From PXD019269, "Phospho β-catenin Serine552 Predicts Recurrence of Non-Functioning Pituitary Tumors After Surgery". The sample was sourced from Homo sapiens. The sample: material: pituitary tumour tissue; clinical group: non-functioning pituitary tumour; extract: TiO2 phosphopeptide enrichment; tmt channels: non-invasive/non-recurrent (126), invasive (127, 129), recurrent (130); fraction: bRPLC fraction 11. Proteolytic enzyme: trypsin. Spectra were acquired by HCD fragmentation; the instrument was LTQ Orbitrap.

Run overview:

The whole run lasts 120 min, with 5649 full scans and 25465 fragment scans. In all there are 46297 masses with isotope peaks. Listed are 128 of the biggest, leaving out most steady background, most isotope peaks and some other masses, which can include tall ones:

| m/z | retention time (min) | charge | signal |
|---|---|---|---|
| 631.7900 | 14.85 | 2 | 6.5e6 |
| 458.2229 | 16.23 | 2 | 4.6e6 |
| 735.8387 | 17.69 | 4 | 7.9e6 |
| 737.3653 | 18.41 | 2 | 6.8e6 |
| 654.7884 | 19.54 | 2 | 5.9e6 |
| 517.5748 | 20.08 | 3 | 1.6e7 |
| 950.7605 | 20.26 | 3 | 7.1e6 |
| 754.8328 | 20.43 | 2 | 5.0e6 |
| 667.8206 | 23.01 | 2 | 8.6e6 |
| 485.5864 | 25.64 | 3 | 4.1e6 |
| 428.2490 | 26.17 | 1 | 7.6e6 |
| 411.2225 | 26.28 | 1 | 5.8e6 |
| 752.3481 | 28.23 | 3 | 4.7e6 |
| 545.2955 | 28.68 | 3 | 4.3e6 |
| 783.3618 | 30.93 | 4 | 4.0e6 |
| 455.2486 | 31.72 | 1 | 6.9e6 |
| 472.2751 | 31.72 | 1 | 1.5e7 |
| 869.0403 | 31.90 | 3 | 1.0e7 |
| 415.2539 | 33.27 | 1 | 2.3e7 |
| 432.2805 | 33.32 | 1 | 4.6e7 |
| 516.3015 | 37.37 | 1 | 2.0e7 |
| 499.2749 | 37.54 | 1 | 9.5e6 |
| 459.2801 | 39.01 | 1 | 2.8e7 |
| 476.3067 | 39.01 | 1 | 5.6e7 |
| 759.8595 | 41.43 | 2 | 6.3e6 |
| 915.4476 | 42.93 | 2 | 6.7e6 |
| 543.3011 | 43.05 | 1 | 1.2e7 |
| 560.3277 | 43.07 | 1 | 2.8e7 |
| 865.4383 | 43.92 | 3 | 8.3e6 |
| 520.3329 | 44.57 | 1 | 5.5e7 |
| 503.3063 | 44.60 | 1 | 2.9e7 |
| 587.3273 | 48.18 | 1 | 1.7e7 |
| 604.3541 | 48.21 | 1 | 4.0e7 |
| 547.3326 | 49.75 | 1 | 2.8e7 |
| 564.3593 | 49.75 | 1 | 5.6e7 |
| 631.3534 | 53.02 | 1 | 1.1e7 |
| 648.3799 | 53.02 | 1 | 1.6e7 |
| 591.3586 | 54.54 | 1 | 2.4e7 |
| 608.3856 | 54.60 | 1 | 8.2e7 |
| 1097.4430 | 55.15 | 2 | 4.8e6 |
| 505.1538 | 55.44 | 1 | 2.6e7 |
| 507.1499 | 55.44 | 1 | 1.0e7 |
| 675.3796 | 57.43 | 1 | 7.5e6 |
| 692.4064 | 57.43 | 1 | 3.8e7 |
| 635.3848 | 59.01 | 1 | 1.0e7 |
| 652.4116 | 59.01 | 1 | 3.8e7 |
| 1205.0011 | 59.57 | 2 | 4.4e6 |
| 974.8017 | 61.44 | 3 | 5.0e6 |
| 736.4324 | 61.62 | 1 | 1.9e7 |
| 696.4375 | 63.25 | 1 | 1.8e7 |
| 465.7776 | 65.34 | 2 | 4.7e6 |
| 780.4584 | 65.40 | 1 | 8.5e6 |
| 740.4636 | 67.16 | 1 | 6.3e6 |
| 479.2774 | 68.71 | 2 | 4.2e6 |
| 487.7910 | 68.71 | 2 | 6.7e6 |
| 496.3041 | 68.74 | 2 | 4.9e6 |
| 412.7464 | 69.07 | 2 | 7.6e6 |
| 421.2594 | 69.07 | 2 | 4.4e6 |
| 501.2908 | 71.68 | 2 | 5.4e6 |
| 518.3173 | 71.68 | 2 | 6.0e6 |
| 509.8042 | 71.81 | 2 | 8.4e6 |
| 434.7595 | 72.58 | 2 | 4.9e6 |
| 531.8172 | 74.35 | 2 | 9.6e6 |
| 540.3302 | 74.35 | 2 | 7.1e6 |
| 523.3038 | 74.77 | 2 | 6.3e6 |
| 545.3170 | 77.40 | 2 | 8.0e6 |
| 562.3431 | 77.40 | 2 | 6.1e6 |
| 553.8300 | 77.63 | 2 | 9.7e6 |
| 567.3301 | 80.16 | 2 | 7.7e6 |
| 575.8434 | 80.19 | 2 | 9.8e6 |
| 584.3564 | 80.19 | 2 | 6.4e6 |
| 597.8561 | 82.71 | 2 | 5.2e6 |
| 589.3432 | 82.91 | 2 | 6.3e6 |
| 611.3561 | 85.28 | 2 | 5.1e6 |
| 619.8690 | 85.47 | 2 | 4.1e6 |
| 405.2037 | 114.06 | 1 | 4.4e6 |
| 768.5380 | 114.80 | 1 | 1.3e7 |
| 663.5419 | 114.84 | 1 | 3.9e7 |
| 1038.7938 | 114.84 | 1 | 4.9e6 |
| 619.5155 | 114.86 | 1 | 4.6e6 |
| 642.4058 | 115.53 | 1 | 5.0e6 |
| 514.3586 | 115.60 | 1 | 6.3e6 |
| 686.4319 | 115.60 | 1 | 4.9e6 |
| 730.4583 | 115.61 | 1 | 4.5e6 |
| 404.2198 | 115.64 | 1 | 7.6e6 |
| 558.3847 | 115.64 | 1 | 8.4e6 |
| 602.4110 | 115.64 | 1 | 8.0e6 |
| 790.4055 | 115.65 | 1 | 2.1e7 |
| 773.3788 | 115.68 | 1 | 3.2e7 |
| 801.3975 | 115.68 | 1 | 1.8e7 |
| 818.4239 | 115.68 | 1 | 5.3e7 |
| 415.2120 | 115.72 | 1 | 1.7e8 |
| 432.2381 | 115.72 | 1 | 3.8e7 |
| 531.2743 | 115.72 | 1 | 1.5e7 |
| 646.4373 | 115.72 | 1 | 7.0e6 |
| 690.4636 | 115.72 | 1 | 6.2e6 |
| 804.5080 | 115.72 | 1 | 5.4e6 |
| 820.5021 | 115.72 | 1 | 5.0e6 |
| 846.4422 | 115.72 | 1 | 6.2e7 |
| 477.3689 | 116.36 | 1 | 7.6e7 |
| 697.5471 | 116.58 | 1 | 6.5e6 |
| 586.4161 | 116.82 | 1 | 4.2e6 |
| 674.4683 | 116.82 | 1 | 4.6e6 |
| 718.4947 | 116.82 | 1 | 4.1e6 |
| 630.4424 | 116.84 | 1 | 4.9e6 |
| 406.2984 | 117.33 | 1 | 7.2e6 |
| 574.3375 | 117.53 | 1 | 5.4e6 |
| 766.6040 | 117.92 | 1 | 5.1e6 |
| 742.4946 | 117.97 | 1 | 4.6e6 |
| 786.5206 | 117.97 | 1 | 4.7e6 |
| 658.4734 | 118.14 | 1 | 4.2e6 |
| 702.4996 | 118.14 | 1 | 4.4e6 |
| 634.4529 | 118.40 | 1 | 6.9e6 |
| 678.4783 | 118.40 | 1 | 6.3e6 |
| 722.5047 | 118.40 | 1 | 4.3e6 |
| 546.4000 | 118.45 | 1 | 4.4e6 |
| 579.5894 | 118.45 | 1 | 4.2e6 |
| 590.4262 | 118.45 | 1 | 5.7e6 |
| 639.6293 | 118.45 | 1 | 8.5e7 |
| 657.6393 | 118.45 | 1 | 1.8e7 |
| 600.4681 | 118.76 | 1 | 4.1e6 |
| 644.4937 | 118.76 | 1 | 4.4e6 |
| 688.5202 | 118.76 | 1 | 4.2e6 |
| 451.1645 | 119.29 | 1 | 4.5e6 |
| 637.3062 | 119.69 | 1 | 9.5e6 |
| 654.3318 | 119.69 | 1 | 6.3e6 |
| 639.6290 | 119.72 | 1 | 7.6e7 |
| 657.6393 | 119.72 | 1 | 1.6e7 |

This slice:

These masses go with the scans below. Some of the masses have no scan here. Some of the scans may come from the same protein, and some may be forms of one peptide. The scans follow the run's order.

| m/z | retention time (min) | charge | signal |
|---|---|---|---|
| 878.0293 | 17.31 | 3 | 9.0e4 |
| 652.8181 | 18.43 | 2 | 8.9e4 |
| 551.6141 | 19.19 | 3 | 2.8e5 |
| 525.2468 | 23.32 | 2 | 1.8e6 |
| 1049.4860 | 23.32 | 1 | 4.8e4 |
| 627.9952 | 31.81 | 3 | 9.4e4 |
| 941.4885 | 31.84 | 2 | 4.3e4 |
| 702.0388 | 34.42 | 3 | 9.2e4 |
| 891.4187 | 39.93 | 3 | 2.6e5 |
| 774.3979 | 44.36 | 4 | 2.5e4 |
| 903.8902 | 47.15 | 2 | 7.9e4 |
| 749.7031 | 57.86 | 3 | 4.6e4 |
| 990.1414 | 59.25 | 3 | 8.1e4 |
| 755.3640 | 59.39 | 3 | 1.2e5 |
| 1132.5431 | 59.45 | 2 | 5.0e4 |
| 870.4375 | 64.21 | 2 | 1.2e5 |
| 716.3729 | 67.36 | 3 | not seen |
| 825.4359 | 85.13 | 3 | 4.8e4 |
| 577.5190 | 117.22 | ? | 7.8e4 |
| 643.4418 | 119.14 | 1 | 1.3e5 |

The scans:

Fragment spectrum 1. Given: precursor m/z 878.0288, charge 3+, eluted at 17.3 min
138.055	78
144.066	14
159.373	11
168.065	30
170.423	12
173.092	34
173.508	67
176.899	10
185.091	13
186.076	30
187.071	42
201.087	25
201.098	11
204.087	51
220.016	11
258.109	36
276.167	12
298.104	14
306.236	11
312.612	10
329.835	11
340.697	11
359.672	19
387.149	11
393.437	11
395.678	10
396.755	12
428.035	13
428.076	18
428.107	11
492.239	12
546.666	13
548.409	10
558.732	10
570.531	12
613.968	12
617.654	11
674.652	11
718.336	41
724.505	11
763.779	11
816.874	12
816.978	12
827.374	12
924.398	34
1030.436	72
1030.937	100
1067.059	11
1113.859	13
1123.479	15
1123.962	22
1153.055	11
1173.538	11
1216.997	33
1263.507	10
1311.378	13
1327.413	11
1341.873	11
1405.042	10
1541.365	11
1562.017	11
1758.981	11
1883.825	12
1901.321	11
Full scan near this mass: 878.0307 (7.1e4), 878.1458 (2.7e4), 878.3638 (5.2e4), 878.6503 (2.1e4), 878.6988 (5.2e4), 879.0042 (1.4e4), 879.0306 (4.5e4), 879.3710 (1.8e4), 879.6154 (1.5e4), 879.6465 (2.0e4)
Peptide: AEGEGEPDSEREPESEGEPESETR
How sure: 0.90
Source protein: Transcription elongation factor A protein-like 2 (TCEAL2, Q9H3H9)
Assignments: 276.167 is y2, 492.239 is y4, 718.336 is y6, 359.672 is y6^2, 924.398 is y16^2, 1030.436 is y18^2, 1123.479 is y20^2, 201.087 is b2, 258.109 is b3, 387.149 is b4, 173.092 is a2, 1030.937 is y18^2 M+1

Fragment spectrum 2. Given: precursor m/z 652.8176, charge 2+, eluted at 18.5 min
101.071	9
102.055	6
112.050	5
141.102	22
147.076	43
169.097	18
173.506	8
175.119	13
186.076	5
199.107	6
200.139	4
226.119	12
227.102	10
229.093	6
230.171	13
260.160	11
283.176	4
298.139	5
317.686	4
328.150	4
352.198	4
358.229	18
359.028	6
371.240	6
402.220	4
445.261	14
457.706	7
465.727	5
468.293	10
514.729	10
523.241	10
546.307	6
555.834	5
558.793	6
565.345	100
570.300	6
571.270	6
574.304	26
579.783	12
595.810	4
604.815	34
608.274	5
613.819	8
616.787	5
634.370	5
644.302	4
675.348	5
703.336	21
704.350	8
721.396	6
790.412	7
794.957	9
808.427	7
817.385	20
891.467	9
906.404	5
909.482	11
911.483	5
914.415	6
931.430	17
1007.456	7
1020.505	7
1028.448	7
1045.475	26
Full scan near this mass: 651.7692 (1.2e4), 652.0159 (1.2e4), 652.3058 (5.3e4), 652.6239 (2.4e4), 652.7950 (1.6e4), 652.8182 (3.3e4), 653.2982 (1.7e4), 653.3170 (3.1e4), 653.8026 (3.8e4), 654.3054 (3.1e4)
Peptide: [TMT6plex]-QSEENNNLQ
How sure: 0.99
Source protein: Isoform 2 of Retrotransposon-derived protein PEG10 (PEG10, Q86TG7-2) (or a close relative)
Assignments: 147.076 is y1, 260.160 is y2, 358.229 is b1, 445.261 is b2, 574.304 is b3, 817.385 is b5, 931.430 is b6, 1045.475 is b7, 1028.448 is b7-NH3, 546.307 is a3, 644.302 is parent-NH3^2, 101.071 is immonium Q, 102.055 is immonium E, 230.171 is cleaved tag

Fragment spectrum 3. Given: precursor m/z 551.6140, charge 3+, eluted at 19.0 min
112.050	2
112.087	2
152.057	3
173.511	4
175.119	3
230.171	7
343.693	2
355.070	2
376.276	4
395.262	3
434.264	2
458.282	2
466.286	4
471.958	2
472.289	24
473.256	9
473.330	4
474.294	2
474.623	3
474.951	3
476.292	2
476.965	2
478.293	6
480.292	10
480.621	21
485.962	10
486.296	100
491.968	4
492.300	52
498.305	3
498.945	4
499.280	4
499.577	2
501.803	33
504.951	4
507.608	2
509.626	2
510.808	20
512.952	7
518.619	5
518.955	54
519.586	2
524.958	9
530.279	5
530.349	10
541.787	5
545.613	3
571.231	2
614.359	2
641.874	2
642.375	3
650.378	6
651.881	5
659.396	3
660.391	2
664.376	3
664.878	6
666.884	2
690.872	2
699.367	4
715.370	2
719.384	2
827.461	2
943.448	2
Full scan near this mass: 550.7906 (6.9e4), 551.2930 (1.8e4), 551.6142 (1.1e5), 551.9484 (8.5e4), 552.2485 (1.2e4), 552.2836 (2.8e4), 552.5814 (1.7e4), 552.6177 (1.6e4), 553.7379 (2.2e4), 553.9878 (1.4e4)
Peptide: [TMT6plex]-S[Phospho]RSGS[Phospho]IK[TMT6plex]GSR
How sure: 0.35
Also possible: [TMT6plex]-SRS[Phospho]GS[Phospho]IK[TMT6plex]GSR - 0.25; [TMT6plex]-S[Phospho]RSGSIK[TMT6plex]GS[Phospho]R - 0.10; [TMT6plex]-S[Phospho]RS[Phospho]GSIK[TMT6plex]GSR - 0.10
Localization is not certain.
Source protein: Serine/arginine-rich splicing factor 7 (SRSF7, Q16629), if the peptide is right
Assignments (top candidate): 175.119 is y1, 395.262 is y5^2, 659.396 is y4-NH3, 458.282 is y7-H3PO4^2, 501.803 is y8-H3PO4^2, 541.787 is y8-H2O^2, 690.872 is b9-H3PO4^2, 518.955 is parent-H3PO4^3, 545.613 is parent-H2O^3, 112.087 is immonium R-NH3, 230.171 is cleaved tag

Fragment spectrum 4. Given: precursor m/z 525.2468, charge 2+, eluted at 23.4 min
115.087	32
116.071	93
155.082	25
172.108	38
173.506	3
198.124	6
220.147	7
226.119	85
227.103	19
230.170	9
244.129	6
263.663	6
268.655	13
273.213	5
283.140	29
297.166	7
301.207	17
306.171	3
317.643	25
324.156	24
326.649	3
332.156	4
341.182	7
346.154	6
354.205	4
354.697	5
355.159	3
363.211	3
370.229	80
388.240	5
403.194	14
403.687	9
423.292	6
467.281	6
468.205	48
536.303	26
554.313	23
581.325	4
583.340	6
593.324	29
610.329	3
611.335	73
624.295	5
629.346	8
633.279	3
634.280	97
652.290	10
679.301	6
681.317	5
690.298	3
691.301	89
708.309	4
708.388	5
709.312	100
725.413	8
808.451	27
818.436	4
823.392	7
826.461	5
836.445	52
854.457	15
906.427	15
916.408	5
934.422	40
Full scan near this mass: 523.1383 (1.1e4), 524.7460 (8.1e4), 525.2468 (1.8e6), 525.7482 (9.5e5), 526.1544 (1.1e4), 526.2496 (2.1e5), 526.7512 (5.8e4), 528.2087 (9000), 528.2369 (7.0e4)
Peptide: [TMT6plex]-AS[Phospho]PSGPQP
How sure: 0.99
Source protein: Transforming growth factor-beta receptor type 3-like protein (TGFBR3L, H3BV60)
Assignments: 116.071 is y1, 244.129 is y2, 341.182 is y3, 301.207 is b1, 468.205 is b2, 652.290 is b4, 709.312 is b5, 934.422 is b7, 226.119 is y2-H2O, 227.103 is y2-NH3, 324.156 is y3-NH3, 370.229 is b2-H3PO4, 467.281 is b3-H3PO4, 554.313 is b4-H3PO4, 634.280 is b4-H2O, 611.335 is b5-H3PO4, 691.301 is b5-H2O, 708.388 is b6-H3PO4, 836.445 is b7-H3PO4, 916.408 is b7-H2O, 273.213 is a1, 624.295 is a4, 681.317 is a5, 906.427 is a7, 155.082 is int. GP, 283.140 is int. GPQ, 230.170 is cleaved tag

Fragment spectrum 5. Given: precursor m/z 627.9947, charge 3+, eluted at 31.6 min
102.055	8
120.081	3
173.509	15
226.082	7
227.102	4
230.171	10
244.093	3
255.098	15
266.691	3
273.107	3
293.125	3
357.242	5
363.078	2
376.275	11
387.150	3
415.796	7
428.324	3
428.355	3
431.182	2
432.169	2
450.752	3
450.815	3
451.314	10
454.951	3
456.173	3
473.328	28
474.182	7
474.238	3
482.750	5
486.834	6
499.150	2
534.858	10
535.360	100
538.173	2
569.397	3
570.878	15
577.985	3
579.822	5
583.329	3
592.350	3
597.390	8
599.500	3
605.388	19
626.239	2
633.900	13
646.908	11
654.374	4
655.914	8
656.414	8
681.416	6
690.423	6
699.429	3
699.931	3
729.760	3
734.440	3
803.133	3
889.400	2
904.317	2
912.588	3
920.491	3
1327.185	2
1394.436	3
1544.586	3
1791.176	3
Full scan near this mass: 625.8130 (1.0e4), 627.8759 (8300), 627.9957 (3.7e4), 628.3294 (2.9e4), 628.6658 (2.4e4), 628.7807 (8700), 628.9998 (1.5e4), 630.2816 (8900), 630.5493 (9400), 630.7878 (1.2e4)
Peptide: [Acetyl]-TENSTS[Phospho]APAAK[TMT6plex]PK[TMT6plex]
How sure: 0.98
Source protein: Histone H1.0 (H1-0, P07305)
Assignments: 376.275 is y1, 473.328 is y2, 415.796 is y3^2, 451.314 is y4^2, 486.834 is y5^2, 535.360 is y6^2, 570.878 is y7^2, 654.374 is y8^2, 273.107 is b2, 387.150 is b3, 474.182 is b4, 605.388 is y8-H3PO4^2, 655.914 is y9-H3PO4^2, 699.429 is y10-H3PO4^2, 255.098 is b2-H2O, 456.173 is b4-H2O, 226.082 is int. EN-H2O, 244.093 is int. EN, 432.169 is int. ENST, 597.390 is int. PAAK[TMT6plex], 102.055 is immonium E, 230.171 is cleaved tag, 656.414 is y9-H3PO4^2 M+1, 699.931 is y10-H3PO4^2 M+1

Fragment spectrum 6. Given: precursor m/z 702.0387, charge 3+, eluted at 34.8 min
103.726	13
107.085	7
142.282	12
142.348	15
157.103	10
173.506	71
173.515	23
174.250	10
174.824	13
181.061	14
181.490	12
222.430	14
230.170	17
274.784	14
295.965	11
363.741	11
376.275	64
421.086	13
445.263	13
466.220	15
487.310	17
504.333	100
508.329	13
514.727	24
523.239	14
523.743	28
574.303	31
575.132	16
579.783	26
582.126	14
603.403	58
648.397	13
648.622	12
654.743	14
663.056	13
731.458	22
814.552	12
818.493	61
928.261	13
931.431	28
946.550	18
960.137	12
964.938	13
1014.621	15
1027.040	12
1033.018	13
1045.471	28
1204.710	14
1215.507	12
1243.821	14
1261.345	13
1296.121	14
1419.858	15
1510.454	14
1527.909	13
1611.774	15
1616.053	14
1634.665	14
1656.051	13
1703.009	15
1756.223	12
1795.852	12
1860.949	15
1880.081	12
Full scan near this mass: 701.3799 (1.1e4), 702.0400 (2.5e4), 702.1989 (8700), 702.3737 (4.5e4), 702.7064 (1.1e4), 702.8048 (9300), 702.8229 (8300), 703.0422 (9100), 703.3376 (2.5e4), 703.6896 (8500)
Compared with scan 2, the neutral mass is about 799.47 Da heavier. The peaks in common include scan 2's b2, b3, b6 and b7. Moved by the same mass: scan 2's y1 to 946.550 (y6 here).
Peptide: [TMT6plex]-QSEENNNLQSQVQK[TMT6plex]
How sure: 0.99
Source protein: Isoform 2 of Retrotransposon-derived protein PEG10 (PEG10, Q86TG7-2) (or a close relative)
Assignments: 376.275 is y1, 504.333 is y2, 603.403 is y3, 731.458 is y4, 818.493 is y5, 946.550 is y6, 445.263 is b2, 574.303 is b3, 931.431 is b6, 1045.471 is b7, 487.310 is y2-NH3, 230.170 is cleaved tag

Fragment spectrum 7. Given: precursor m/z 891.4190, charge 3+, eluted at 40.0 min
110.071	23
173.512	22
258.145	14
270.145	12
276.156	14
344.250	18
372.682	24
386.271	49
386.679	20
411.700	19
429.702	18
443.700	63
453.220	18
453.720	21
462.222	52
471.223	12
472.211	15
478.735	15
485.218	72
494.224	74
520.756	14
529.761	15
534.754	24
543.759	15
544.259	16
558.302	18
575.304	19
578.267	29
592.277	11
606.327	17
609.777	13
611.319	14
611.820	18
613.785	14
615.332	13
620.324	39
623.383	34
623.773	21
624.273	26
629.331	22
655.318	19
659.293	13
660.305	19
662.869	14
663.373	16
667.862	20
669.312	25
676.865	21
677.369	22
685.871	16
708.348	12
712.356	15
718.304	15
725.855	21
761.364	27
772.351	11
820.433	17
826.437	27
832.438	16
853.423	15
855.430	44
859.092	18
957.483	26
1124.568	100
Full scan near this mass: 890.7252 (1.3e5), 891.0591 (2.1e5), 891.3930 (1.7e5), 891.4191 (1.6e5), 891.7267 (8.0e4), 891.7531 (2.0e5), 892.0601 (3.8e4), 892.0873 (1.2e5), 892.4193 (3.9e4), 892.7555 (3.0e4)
Peptide: [TMT6plex]-RPAS[Phospho]PSS[Phospho]PEHLPATPAESPAQR
How sure: 0.40
Also possible: [TMT6plex]-RPAS[Phospho]PS[Phospho]SPEHLPATPAESPAQR - 0.30; [TMT6plex]-RPASPS[Phospho]S[Phospho]PEHLPATPAESPAQR - 0.15
Localization is not certain.
Source protein: Sin3 histone deacetylase corepressor complex component SDS3 (SUDS3, Q9H7L9)
Assignments (top candidate): 558.302 is y5, 855.430 is y8, 478.735 is y9^2, 1124.568 is y11, 386.271 is b1, 453.220 is b6^2, 718.304 is b10^2, 623.383 is b4-H3PO4, 669.312 is b10-H3PO4^2, 725.855 is b11-H3PO4^2, 270.145 is int. PAT, 110.071 is immonium H, 453.720 is b6^2 M+1

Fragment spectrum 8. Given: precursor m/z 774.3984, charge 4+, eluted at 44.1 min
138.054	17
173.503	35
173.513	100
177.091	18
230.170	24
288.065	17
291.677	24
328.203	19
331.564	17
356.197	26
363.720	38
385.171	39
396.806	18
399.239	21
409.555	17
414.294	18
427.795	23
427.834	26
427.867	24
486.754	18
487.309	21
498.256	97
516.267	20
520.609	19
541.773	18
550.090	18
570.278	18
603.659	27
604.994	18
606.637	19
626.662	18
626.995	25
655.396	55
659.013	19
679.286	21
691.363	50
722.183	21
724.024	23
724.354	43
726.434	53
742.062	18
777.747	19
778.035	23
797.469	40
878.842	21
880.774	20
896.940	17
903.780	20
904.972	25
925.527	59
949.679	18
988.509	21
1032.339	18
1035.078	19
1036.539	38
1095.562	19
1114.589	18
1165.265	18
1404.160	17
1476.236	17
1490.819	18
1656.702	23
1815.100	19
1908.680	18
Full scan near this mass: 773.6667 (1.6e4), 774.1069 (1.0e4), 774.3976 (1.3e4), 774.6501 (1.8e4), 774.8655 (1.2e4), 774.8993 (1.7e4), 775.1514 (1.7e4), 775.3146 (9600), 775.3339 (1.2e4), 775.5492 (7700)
Peptide: [TMT6plex]-AVSPAAAQPPS[Phospho]PSSAEK[TMT6plex]PGDEPGRPR
How sure: 0.85
Source protein: Striated muscle preferentially expressed protein kinase (SPEG, Q15772)
Assignments: 291.677 is y5^2, 356.197 is y6^2, 904.972 is y15^2, 603.659 is y15^3, 724.024 is y18^3, 487.309 is b3, 655.396 is b5, 726.434 is b6, 797.469 is b7, 925.527 is b8, 1036.539 is y18-H3PO4^2, 230.170 is cleaved tag, 724.354 is y18^3 M+1

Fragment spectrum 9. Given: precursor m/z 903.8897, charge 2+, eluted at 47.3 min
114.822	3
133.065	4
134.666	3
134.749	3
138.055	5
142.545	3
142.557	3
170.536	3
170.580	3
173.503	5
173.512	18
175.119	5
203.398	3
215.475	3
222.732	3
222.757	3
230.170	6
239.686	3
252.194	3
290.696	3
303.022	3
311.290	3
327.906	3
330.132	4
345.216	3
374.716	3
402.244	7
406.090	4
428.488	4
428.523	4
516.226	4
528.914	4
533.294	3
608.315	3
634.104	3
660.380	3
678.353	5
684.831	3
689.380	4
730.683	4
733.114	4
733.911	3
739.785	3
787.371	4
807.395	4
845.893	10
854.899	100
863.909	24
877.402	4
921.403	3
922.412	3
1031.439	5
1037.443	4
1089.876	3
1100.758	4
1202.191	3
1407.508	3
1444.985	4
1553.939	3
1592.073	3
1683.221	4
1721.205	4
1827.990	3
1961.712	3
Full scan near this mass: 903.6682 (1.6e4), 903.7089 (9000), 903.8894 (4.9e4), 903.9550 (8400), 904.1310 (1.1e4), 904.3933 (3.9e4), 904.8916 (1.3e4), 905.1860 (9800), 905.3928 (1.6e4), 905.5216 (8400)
Peptide: [TMT6plex]-GSGTAS[Phospho]DDEFENLR
How sure: 0.70
Also possible: [TMT6plex]-GSGT[Phospho]ASDDEFENLR - 0.15; [TMT6plex]-GS[Phospho]GTASDDEFENLR - 0.05
Localization is not certain.
Source protein: E3 ubiquitin-protein ligase HUWE1 (HUWE1, Q7Z6Z7)
Assignments (top candidate): 175.119 is y1, 402.244 is y3, 678.353 is y5, 807.395 is y6, 922.412 is y7, 1037.443 is y8, 787.371 is b7-H3PO4, 1031.439 is b9-H3PO4, 854.899 is parent-H3PO4^2, 230.170 is cleaved tag

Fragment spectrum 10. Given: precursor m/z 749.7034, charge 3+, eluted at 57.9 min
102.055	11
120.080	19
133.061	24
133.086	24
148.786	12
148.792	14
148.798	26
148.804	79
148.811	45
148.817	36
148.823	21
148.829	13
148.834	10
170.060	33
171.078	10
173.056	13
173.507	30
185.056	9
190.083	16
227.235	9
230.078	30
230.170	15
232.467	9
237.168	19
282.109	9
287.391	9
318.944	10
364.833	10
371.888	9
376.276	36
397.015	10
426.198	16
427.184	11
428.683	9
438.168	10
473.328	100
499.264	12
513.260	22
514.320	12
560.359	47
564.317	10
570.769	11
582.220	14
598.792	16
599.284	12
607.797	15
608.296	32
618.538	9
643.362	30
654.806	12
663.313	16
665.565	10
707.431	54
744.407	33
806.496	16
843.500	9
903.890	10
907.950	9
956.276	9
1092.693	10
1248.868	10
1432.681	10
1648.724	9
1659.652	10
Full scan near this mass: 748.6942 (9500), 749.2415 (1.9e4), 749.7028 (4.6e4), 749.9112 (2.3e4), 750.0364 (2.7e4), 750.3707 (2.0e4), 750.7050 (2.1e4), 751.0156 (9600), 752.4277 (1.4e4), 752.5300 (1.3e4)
Peptide: [TMT6plex]-GNIETT[Phospho]SEDGQVFSPK[TMT6plex]
How sure: 0.55
Also possible: [TMT6plex]-GNIETTS[Phospho]EDGQVFSPK[TMT6plex] - 0.40
Localization is not certain.
Source protein: Zinc finger CCCH domain-containing protein 13 (ZC3H13, Q5T200)
Assignments (top candidate): 376.276 is y1, 473.328 is y2, 237.168 is y2^2, 560.359 is y3, 707.431 is y4, 806.496 is y5, 514.320 is b3, 643.362 is b4, 744.407 is b5, 102.055 is immonium E, 120.080 is immonium F, 230.170 is cleaved tag

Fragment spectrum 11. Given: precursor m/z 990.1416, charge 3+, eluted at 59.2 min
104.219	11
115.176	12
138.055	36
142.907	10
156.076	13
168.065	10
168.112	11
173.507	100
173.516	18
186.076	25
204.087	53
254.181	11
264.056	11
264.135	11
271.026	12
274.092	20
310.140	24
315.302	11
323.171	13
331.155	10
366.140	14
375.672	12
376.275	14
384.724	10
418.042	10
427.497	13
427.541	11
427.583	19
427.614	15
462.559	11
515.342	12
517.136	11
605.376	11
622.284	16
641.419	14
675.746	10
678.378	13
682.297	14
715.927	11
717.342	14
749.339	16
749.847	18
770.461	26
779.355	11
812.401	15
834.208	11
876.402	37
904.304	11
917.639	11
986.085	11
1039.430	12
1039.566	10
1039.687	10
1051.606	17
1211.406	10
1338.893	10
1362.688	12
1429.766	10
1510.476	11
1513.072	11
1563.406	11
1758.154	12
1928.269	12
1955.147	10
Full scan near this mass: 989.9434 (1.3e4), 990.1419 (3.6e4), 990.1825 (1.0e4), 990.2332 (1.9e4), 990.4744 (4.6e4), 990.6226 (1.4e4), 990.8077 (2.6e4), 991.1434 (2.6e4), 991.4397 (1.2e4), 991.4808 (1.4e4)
Peptide: [TMT6plex]-ATLGPTPTT[Phospho]PPQPPDPSQPPPGPM[Oxidation]QH
How sure: 0.55
Also possible: [TMT6plex]-ATLGPTPT[Phospho]TPPQPPDPSQPPPGPM[Oxidation]QH - 0.25
Localization is not certain.
Source protein: E3 ubiquitin-protein ligase PPP1R11 (PPP1R11, O60927)
Assignments (top candidate): 156.076 is y1, 682.297 is y6, 779.355 is y7, 876.402 is y8, 749.339 is y14^2, 515.342 is b3, 770.461 is b6, 812.401 is y8-CH4SO, 717.342 is y14-CH4SO^2, 1051.606 is b9-H3PO4, 749.847 is y14^2 M+1

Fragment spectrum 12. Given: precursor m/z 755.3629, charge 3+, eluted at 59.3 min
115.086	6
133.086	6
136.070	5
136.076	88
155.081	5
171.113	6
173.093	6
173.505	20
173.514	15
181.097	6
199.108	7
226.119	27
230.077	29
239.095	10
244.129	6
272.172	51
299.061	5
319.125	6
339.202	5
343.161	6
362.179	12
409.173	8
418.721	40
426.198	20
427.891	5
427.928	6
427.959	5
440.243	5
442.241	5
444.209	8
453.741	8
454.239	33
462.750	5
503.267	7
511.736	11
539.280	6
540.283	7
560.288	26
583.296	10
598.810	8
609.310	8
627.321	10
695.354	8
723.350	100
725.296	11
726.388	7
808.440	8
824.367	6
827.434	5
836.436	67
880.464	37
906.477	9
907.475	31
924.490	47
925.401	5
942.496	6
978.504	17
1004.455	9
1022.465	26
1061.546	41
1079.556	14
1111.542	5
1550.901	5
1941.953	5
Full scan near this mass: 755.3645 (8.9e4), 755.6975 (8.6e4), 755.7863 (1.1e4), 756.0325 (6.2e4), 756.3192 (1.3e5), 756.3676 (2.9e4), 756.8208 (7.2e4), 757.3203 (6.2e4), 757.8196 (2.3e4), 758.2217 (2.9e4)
Peptide: [TMT6plex]-GSEGYLAATYPTVGQTS[Phospho]PR
How sure: 0.95
Source protein: Neurofibromin (NF1, P21359)
Assignments: 272.172 is y2, 725.296 is y6, 824.367 is y7, 1022.465 is y9, 511.736 is y9^2, 503.267 is b3, 560.288 is b4, 723.350 is b5, 836.436 is b6, 907.475 is b7, 978.504 is b8, 1079.556 is b9, 442.241 is y4-H3PO4, 627.321 is y6-H3PO4, 726.388 is y7-H3PO4, 827.434 is y8-H3PO4, 924.490 is y9-H3PO4, 1004.455 is y9-H2O, 462.750 is y9-H3PO4^2, 1061.546 is b9-H2O, 695.354 is a5, 808.440 is a6, 155.081 is int. AT-H2O, 171.113 is int. PT-CO, 173.093 is int. AT, 181.097 is int. PT-H2O, 199.108 is int. PT, 226.119 is int. AAT-H2O, 244.129 is int. AAT, 136.076 is immonium Y

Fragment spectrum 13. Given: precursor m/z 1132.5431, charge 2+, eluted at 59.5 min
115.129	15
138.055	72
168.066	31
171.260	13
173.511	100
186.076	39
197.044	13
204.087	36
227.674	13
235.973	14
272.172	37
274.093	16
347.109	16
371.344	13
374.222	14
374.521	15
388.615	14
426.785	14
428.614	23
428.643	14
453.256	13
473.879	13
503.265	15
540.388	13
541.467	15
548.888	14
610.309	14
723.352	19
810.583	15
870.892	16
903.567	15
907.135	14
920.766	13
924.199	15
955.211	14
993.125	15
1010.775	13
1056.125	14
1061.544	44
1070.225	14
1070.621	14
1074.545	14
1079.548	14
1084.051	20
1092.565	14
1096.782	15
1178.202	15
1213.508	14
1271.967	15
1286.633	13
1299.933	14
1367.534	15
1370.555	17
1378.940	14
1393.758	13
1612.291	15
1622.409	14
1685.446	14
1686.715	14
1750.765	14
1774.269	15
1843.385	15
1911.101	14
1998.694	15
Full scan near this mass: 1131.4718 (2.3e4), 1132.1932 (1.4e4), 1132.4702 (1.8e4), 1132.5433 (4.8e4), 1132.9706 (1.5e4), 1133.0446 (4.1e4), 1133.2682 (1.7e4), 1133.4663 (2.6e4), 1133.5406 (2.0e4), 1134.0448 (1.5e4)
Same neutral mass as scan 12, at another charge and at about the same time. Recurring here: that scan's b3, b5, b9 and y2.
Peptide: [TMT6plex]-GSEGYLAATYPTVGQTS[Phospho]PR
How sure: 0.80
Source protein: Neurofibromin (NF1, P21359), if the peptide is right
Assignments: 272.172 is y2, 374.222 is b2, 503.265 is b3, 723.352 is b5, 1079.548 is b9, 1061.544 is b9-H2O

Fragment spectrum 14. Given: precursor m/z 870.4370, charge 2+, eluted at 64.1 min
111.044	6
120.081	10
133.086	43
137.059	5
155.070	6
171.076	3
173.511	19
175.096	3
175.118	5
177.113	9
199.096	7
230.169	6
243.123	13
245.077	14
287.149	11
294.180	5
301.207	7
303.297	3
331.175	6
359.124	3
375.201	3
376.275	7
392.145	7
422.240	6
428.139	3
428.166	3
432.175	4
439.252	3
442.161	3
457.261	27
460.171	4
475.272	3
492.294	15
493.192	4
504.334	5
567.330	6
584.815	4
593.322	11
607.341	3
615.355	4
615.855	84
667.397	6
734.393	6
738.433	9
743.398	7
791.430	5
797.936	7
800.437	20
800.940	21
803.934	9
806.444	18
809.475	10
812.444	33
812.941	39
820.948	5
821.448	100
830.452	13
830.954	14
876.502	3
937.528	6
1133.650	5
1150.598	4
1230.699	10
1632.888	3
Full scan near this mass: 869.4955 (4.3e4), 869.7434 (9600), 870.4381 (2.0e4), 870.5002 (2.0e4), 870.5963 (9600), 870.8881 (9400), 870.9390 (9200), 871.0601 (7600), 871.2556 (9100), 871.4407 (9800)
Peptide: [TMT6plex]-ASS[Phospho]PPDRIDIFGR
How sure: 0.80
Also possible: [TMT6plex]-AS[Phospho]SPPDRIDIFGR - 0.10
Localization is not certain.
Source protein: Arginine and glutamate-rich protein 1 (ARGLU1, Q9NWB6)
Assignments (top candidate): 175.118 is y1, 492.294 is y4, 876.502 is y7, 593.322 is y10^2, 301.207 is b1, 457.261 is b3-H3PO4, 1150.598 is b9-H3PO4, 734.393 is b12-H3PO4^2, 821.448 is parent-H3PO4^2, 120.081 is immonium F, 230.169 is cleaved tag

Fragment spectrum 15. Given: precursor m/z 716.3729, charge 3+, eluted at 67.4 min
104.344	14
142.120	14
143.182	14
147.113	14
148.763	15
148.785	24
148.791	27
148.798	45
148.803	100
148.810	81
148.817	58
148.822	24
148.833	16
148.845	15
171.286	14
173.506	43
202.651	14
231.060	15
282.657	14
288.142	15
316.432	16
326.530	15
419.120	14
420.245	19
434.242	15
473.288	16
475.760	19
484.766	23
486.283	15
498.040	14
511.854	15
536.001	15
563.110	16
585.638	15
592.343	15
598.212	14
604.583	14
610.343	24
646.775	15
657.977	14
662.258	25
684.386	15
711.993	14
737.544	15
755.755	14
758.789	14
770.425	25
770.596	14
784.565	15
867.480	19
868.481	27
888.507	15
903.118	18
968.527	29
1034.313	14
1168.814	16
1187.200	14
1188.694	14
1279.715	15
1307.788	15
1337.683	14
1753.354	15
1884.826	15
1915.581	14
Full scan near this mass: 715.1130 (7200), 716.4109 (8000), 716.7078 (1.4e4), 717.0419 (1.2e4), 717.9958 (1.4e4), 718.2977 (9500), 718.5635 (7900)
Peptide: [TMT6plex]-EQTLS[Phospho]PTITSGLHNIAR
How sure: 0.70
Also possible: [TMT6plex]-EQT[Phospho]LSPTITSGLHNIAR - 0.20
Localization is not certain.
Source protein: Protein transport protein Sec31A (SEC31A, O94979)
Assignments (top candidate): 473.288 is y4, 610.343 is y5, 867.480 is y8, 434.242 is y8^2, 968.527 is y9, 484.766 is y9^2, 1279.715 is y12, 475.760 is y9-H2O^2, 770.425 is b5-H3PO4

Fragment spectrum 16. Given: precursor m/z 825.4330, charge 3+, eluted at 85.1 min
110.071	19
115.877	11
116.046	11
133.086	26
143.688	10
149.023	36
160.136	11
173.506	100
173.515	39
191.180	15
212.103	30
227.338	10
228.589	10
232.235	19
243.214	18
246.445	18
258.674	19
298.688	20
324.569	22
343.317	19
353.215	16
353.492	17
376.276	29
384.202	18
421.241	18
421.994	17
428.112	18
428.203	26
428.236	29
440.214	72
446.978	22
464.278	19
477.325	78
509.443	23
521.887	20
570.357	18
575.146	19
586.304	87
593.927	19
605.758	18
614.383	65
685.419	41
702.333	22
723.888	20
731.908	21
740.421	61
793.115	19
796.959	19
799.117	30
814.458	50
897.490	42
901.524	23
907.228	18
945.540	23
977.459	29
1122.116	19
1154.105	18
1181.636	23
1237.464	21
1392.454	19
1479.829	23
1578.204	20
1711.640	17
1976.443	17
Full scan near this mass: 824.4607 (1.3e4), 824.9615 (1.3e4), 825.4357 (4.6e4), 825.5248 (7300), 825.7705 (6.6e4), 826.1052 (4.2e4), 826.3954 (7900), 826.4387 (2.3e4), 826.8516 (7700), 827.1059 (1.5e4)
Peptide: [TMT6plex]-ESAS[Phospho]PTIPNLDLLEAHTK[TMT6plex]
How sure: 0.85
Also possible: [TMT6plex]-ES[Phospho]ASPTIPNLDLLEAHTK[TMT6plex] - 0.15
Localization is not certain.
Source protein: Lysine-specific demethylase PHF2 (PHF2, O75151)
Assignments (top candidate): 376.276 is y1, 477.325 is y2, 614.383 is y3, 685.419 is y4, 814.458 is y5, 464.278 is y6^2, 1479.829 is y11, 740.421 is y11^2, 796.959 is y12^2, 298.688 is y3-H2O^2, 731.908 is y11-NH3^2, 428.236 is b2-H2O, 586.304 is b4-H3PO4, 897.490 is b7-H3PO4, 977.459 is b7-H2O, 440.214 is int. PNLD, 110.071 is immonium H

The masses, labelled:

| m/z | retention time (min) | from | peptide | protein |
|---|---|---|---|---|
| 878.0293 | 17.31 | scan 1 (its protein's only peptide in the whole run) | AEGEGEPDSEREPESEGEPESETR | TCEAL2 (rests on one peptide) |
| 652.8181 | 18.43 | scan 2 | [TMT6plex]-QSEENNNLQ | PEG10 (or a close relative) |
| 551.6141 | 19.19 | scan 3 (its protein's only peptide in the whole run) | [TMT6plex]-S[Phospho]RSGS[Phospho]IK[TMT6plex]GSR (only a guess) | SRSF7, if the peptide is right (rests on one peptide) |
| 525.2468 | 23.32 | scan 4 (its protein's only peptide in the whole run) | [TMT6plex]-AS[Phospho]PSGPQP | TGFBR3L (rests on one peptide) |
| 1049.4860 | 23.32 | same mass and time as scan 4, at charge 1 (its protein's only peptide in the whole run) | [TMT6plex]-AS[Phospho]PSGPQP | TGFBR3L (rests on one peptide) |
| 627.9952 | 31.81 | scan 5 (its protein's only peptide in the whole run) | [Acetyl]-TENSTS[Phospho]APAAK[TMT6plex]PK[TMT6plex] | H1-0 (rests on one peptide) |
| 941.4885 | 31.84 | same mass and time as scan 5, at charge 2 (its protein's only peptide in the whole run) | [Acetyl]-TENSTS[Phospho]APAAK[TMT6plex]PK[TMT6plex] | H1-0 (rests on one peptide) |
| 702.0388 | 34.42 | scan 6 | [TMT6plex]-QSEENNNLQSQVQK[TMT6plex] | PEG10 (or a close relative) |
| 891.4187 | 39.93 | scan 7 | [TMT6plex]-RPAS[Phospho]PSS[Phospho]PEHLPATPAESPAQR (site uncertain) | SUDS3 |
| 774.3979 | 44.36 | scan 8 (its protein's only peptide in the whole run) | [TMT6plex]-AVSPAAAQPPS[Phospho]PSSAEK[TMT6plex]PGDEPGRPR | SPEG (rests on one peptide) |
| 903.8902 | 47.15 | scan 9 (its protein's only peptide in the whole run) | [TMT6plex]-GSGTAS[Phospho]DDEFENLR (site uncertain) | HUWE1 (rests on one peptide) |
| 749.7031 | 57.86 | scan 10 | [TMT6plex]-GNIETT[Phospho]SEDGQVFSPK[TMT6plex] (site uncertain) | ZC3H13 |
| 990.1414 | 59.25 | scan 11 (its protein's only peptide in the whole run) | [TMT6plex]-ATLGPTPTT[Phospho]PPQPPDPSQPPPGPM[Oxidation]QH (site uncertain) | PPP1R11 (rests on one peptide) |
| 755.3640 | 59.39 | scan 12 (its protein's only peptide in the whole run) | [TMT6plex]-GSEGYLAATYPTVGQTS[Phospho]PR | NF1 (rests on one peptide) |
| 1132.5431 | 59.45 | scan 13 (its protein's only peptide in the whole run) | [TMT6plex]-GSEGYLAATYPTVGQTS[Phospho]PR (uncertain) | NF1, if the peptide is right (rests on one peptide) |
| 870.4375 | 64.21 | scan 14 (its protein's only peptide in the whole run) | [TMT6plex]-ASS[Phospho]PPDRIDIFGR (site uncertain) | ARGLU1 (rests on one peptide) |
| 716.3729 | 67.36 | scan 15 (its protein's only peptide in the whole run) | [TMT6plex]-EQTLS[Phospho]PTITSGLHNIAR (site uncertain) | SEC31A (rests on one peptide) |
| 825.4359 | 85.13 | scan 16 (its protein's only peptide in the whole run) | [TMT6plex]-ESAS[Phospho]PTIPNLDLLEAHTK[TMT6plex] (site uncertain) | PHF2 (rests on one peptide) |
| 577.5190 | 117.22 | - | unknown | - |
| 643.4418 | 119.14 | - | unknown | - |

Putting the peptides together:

- Scans 2 and 6: 2 peptides of Isoform 2 of Retrotransposon-derived protein PEG10 (PEG10, Q86TG7-2). These scans cover residues 23-36 of its 325 residues. Each could also come from a close relative.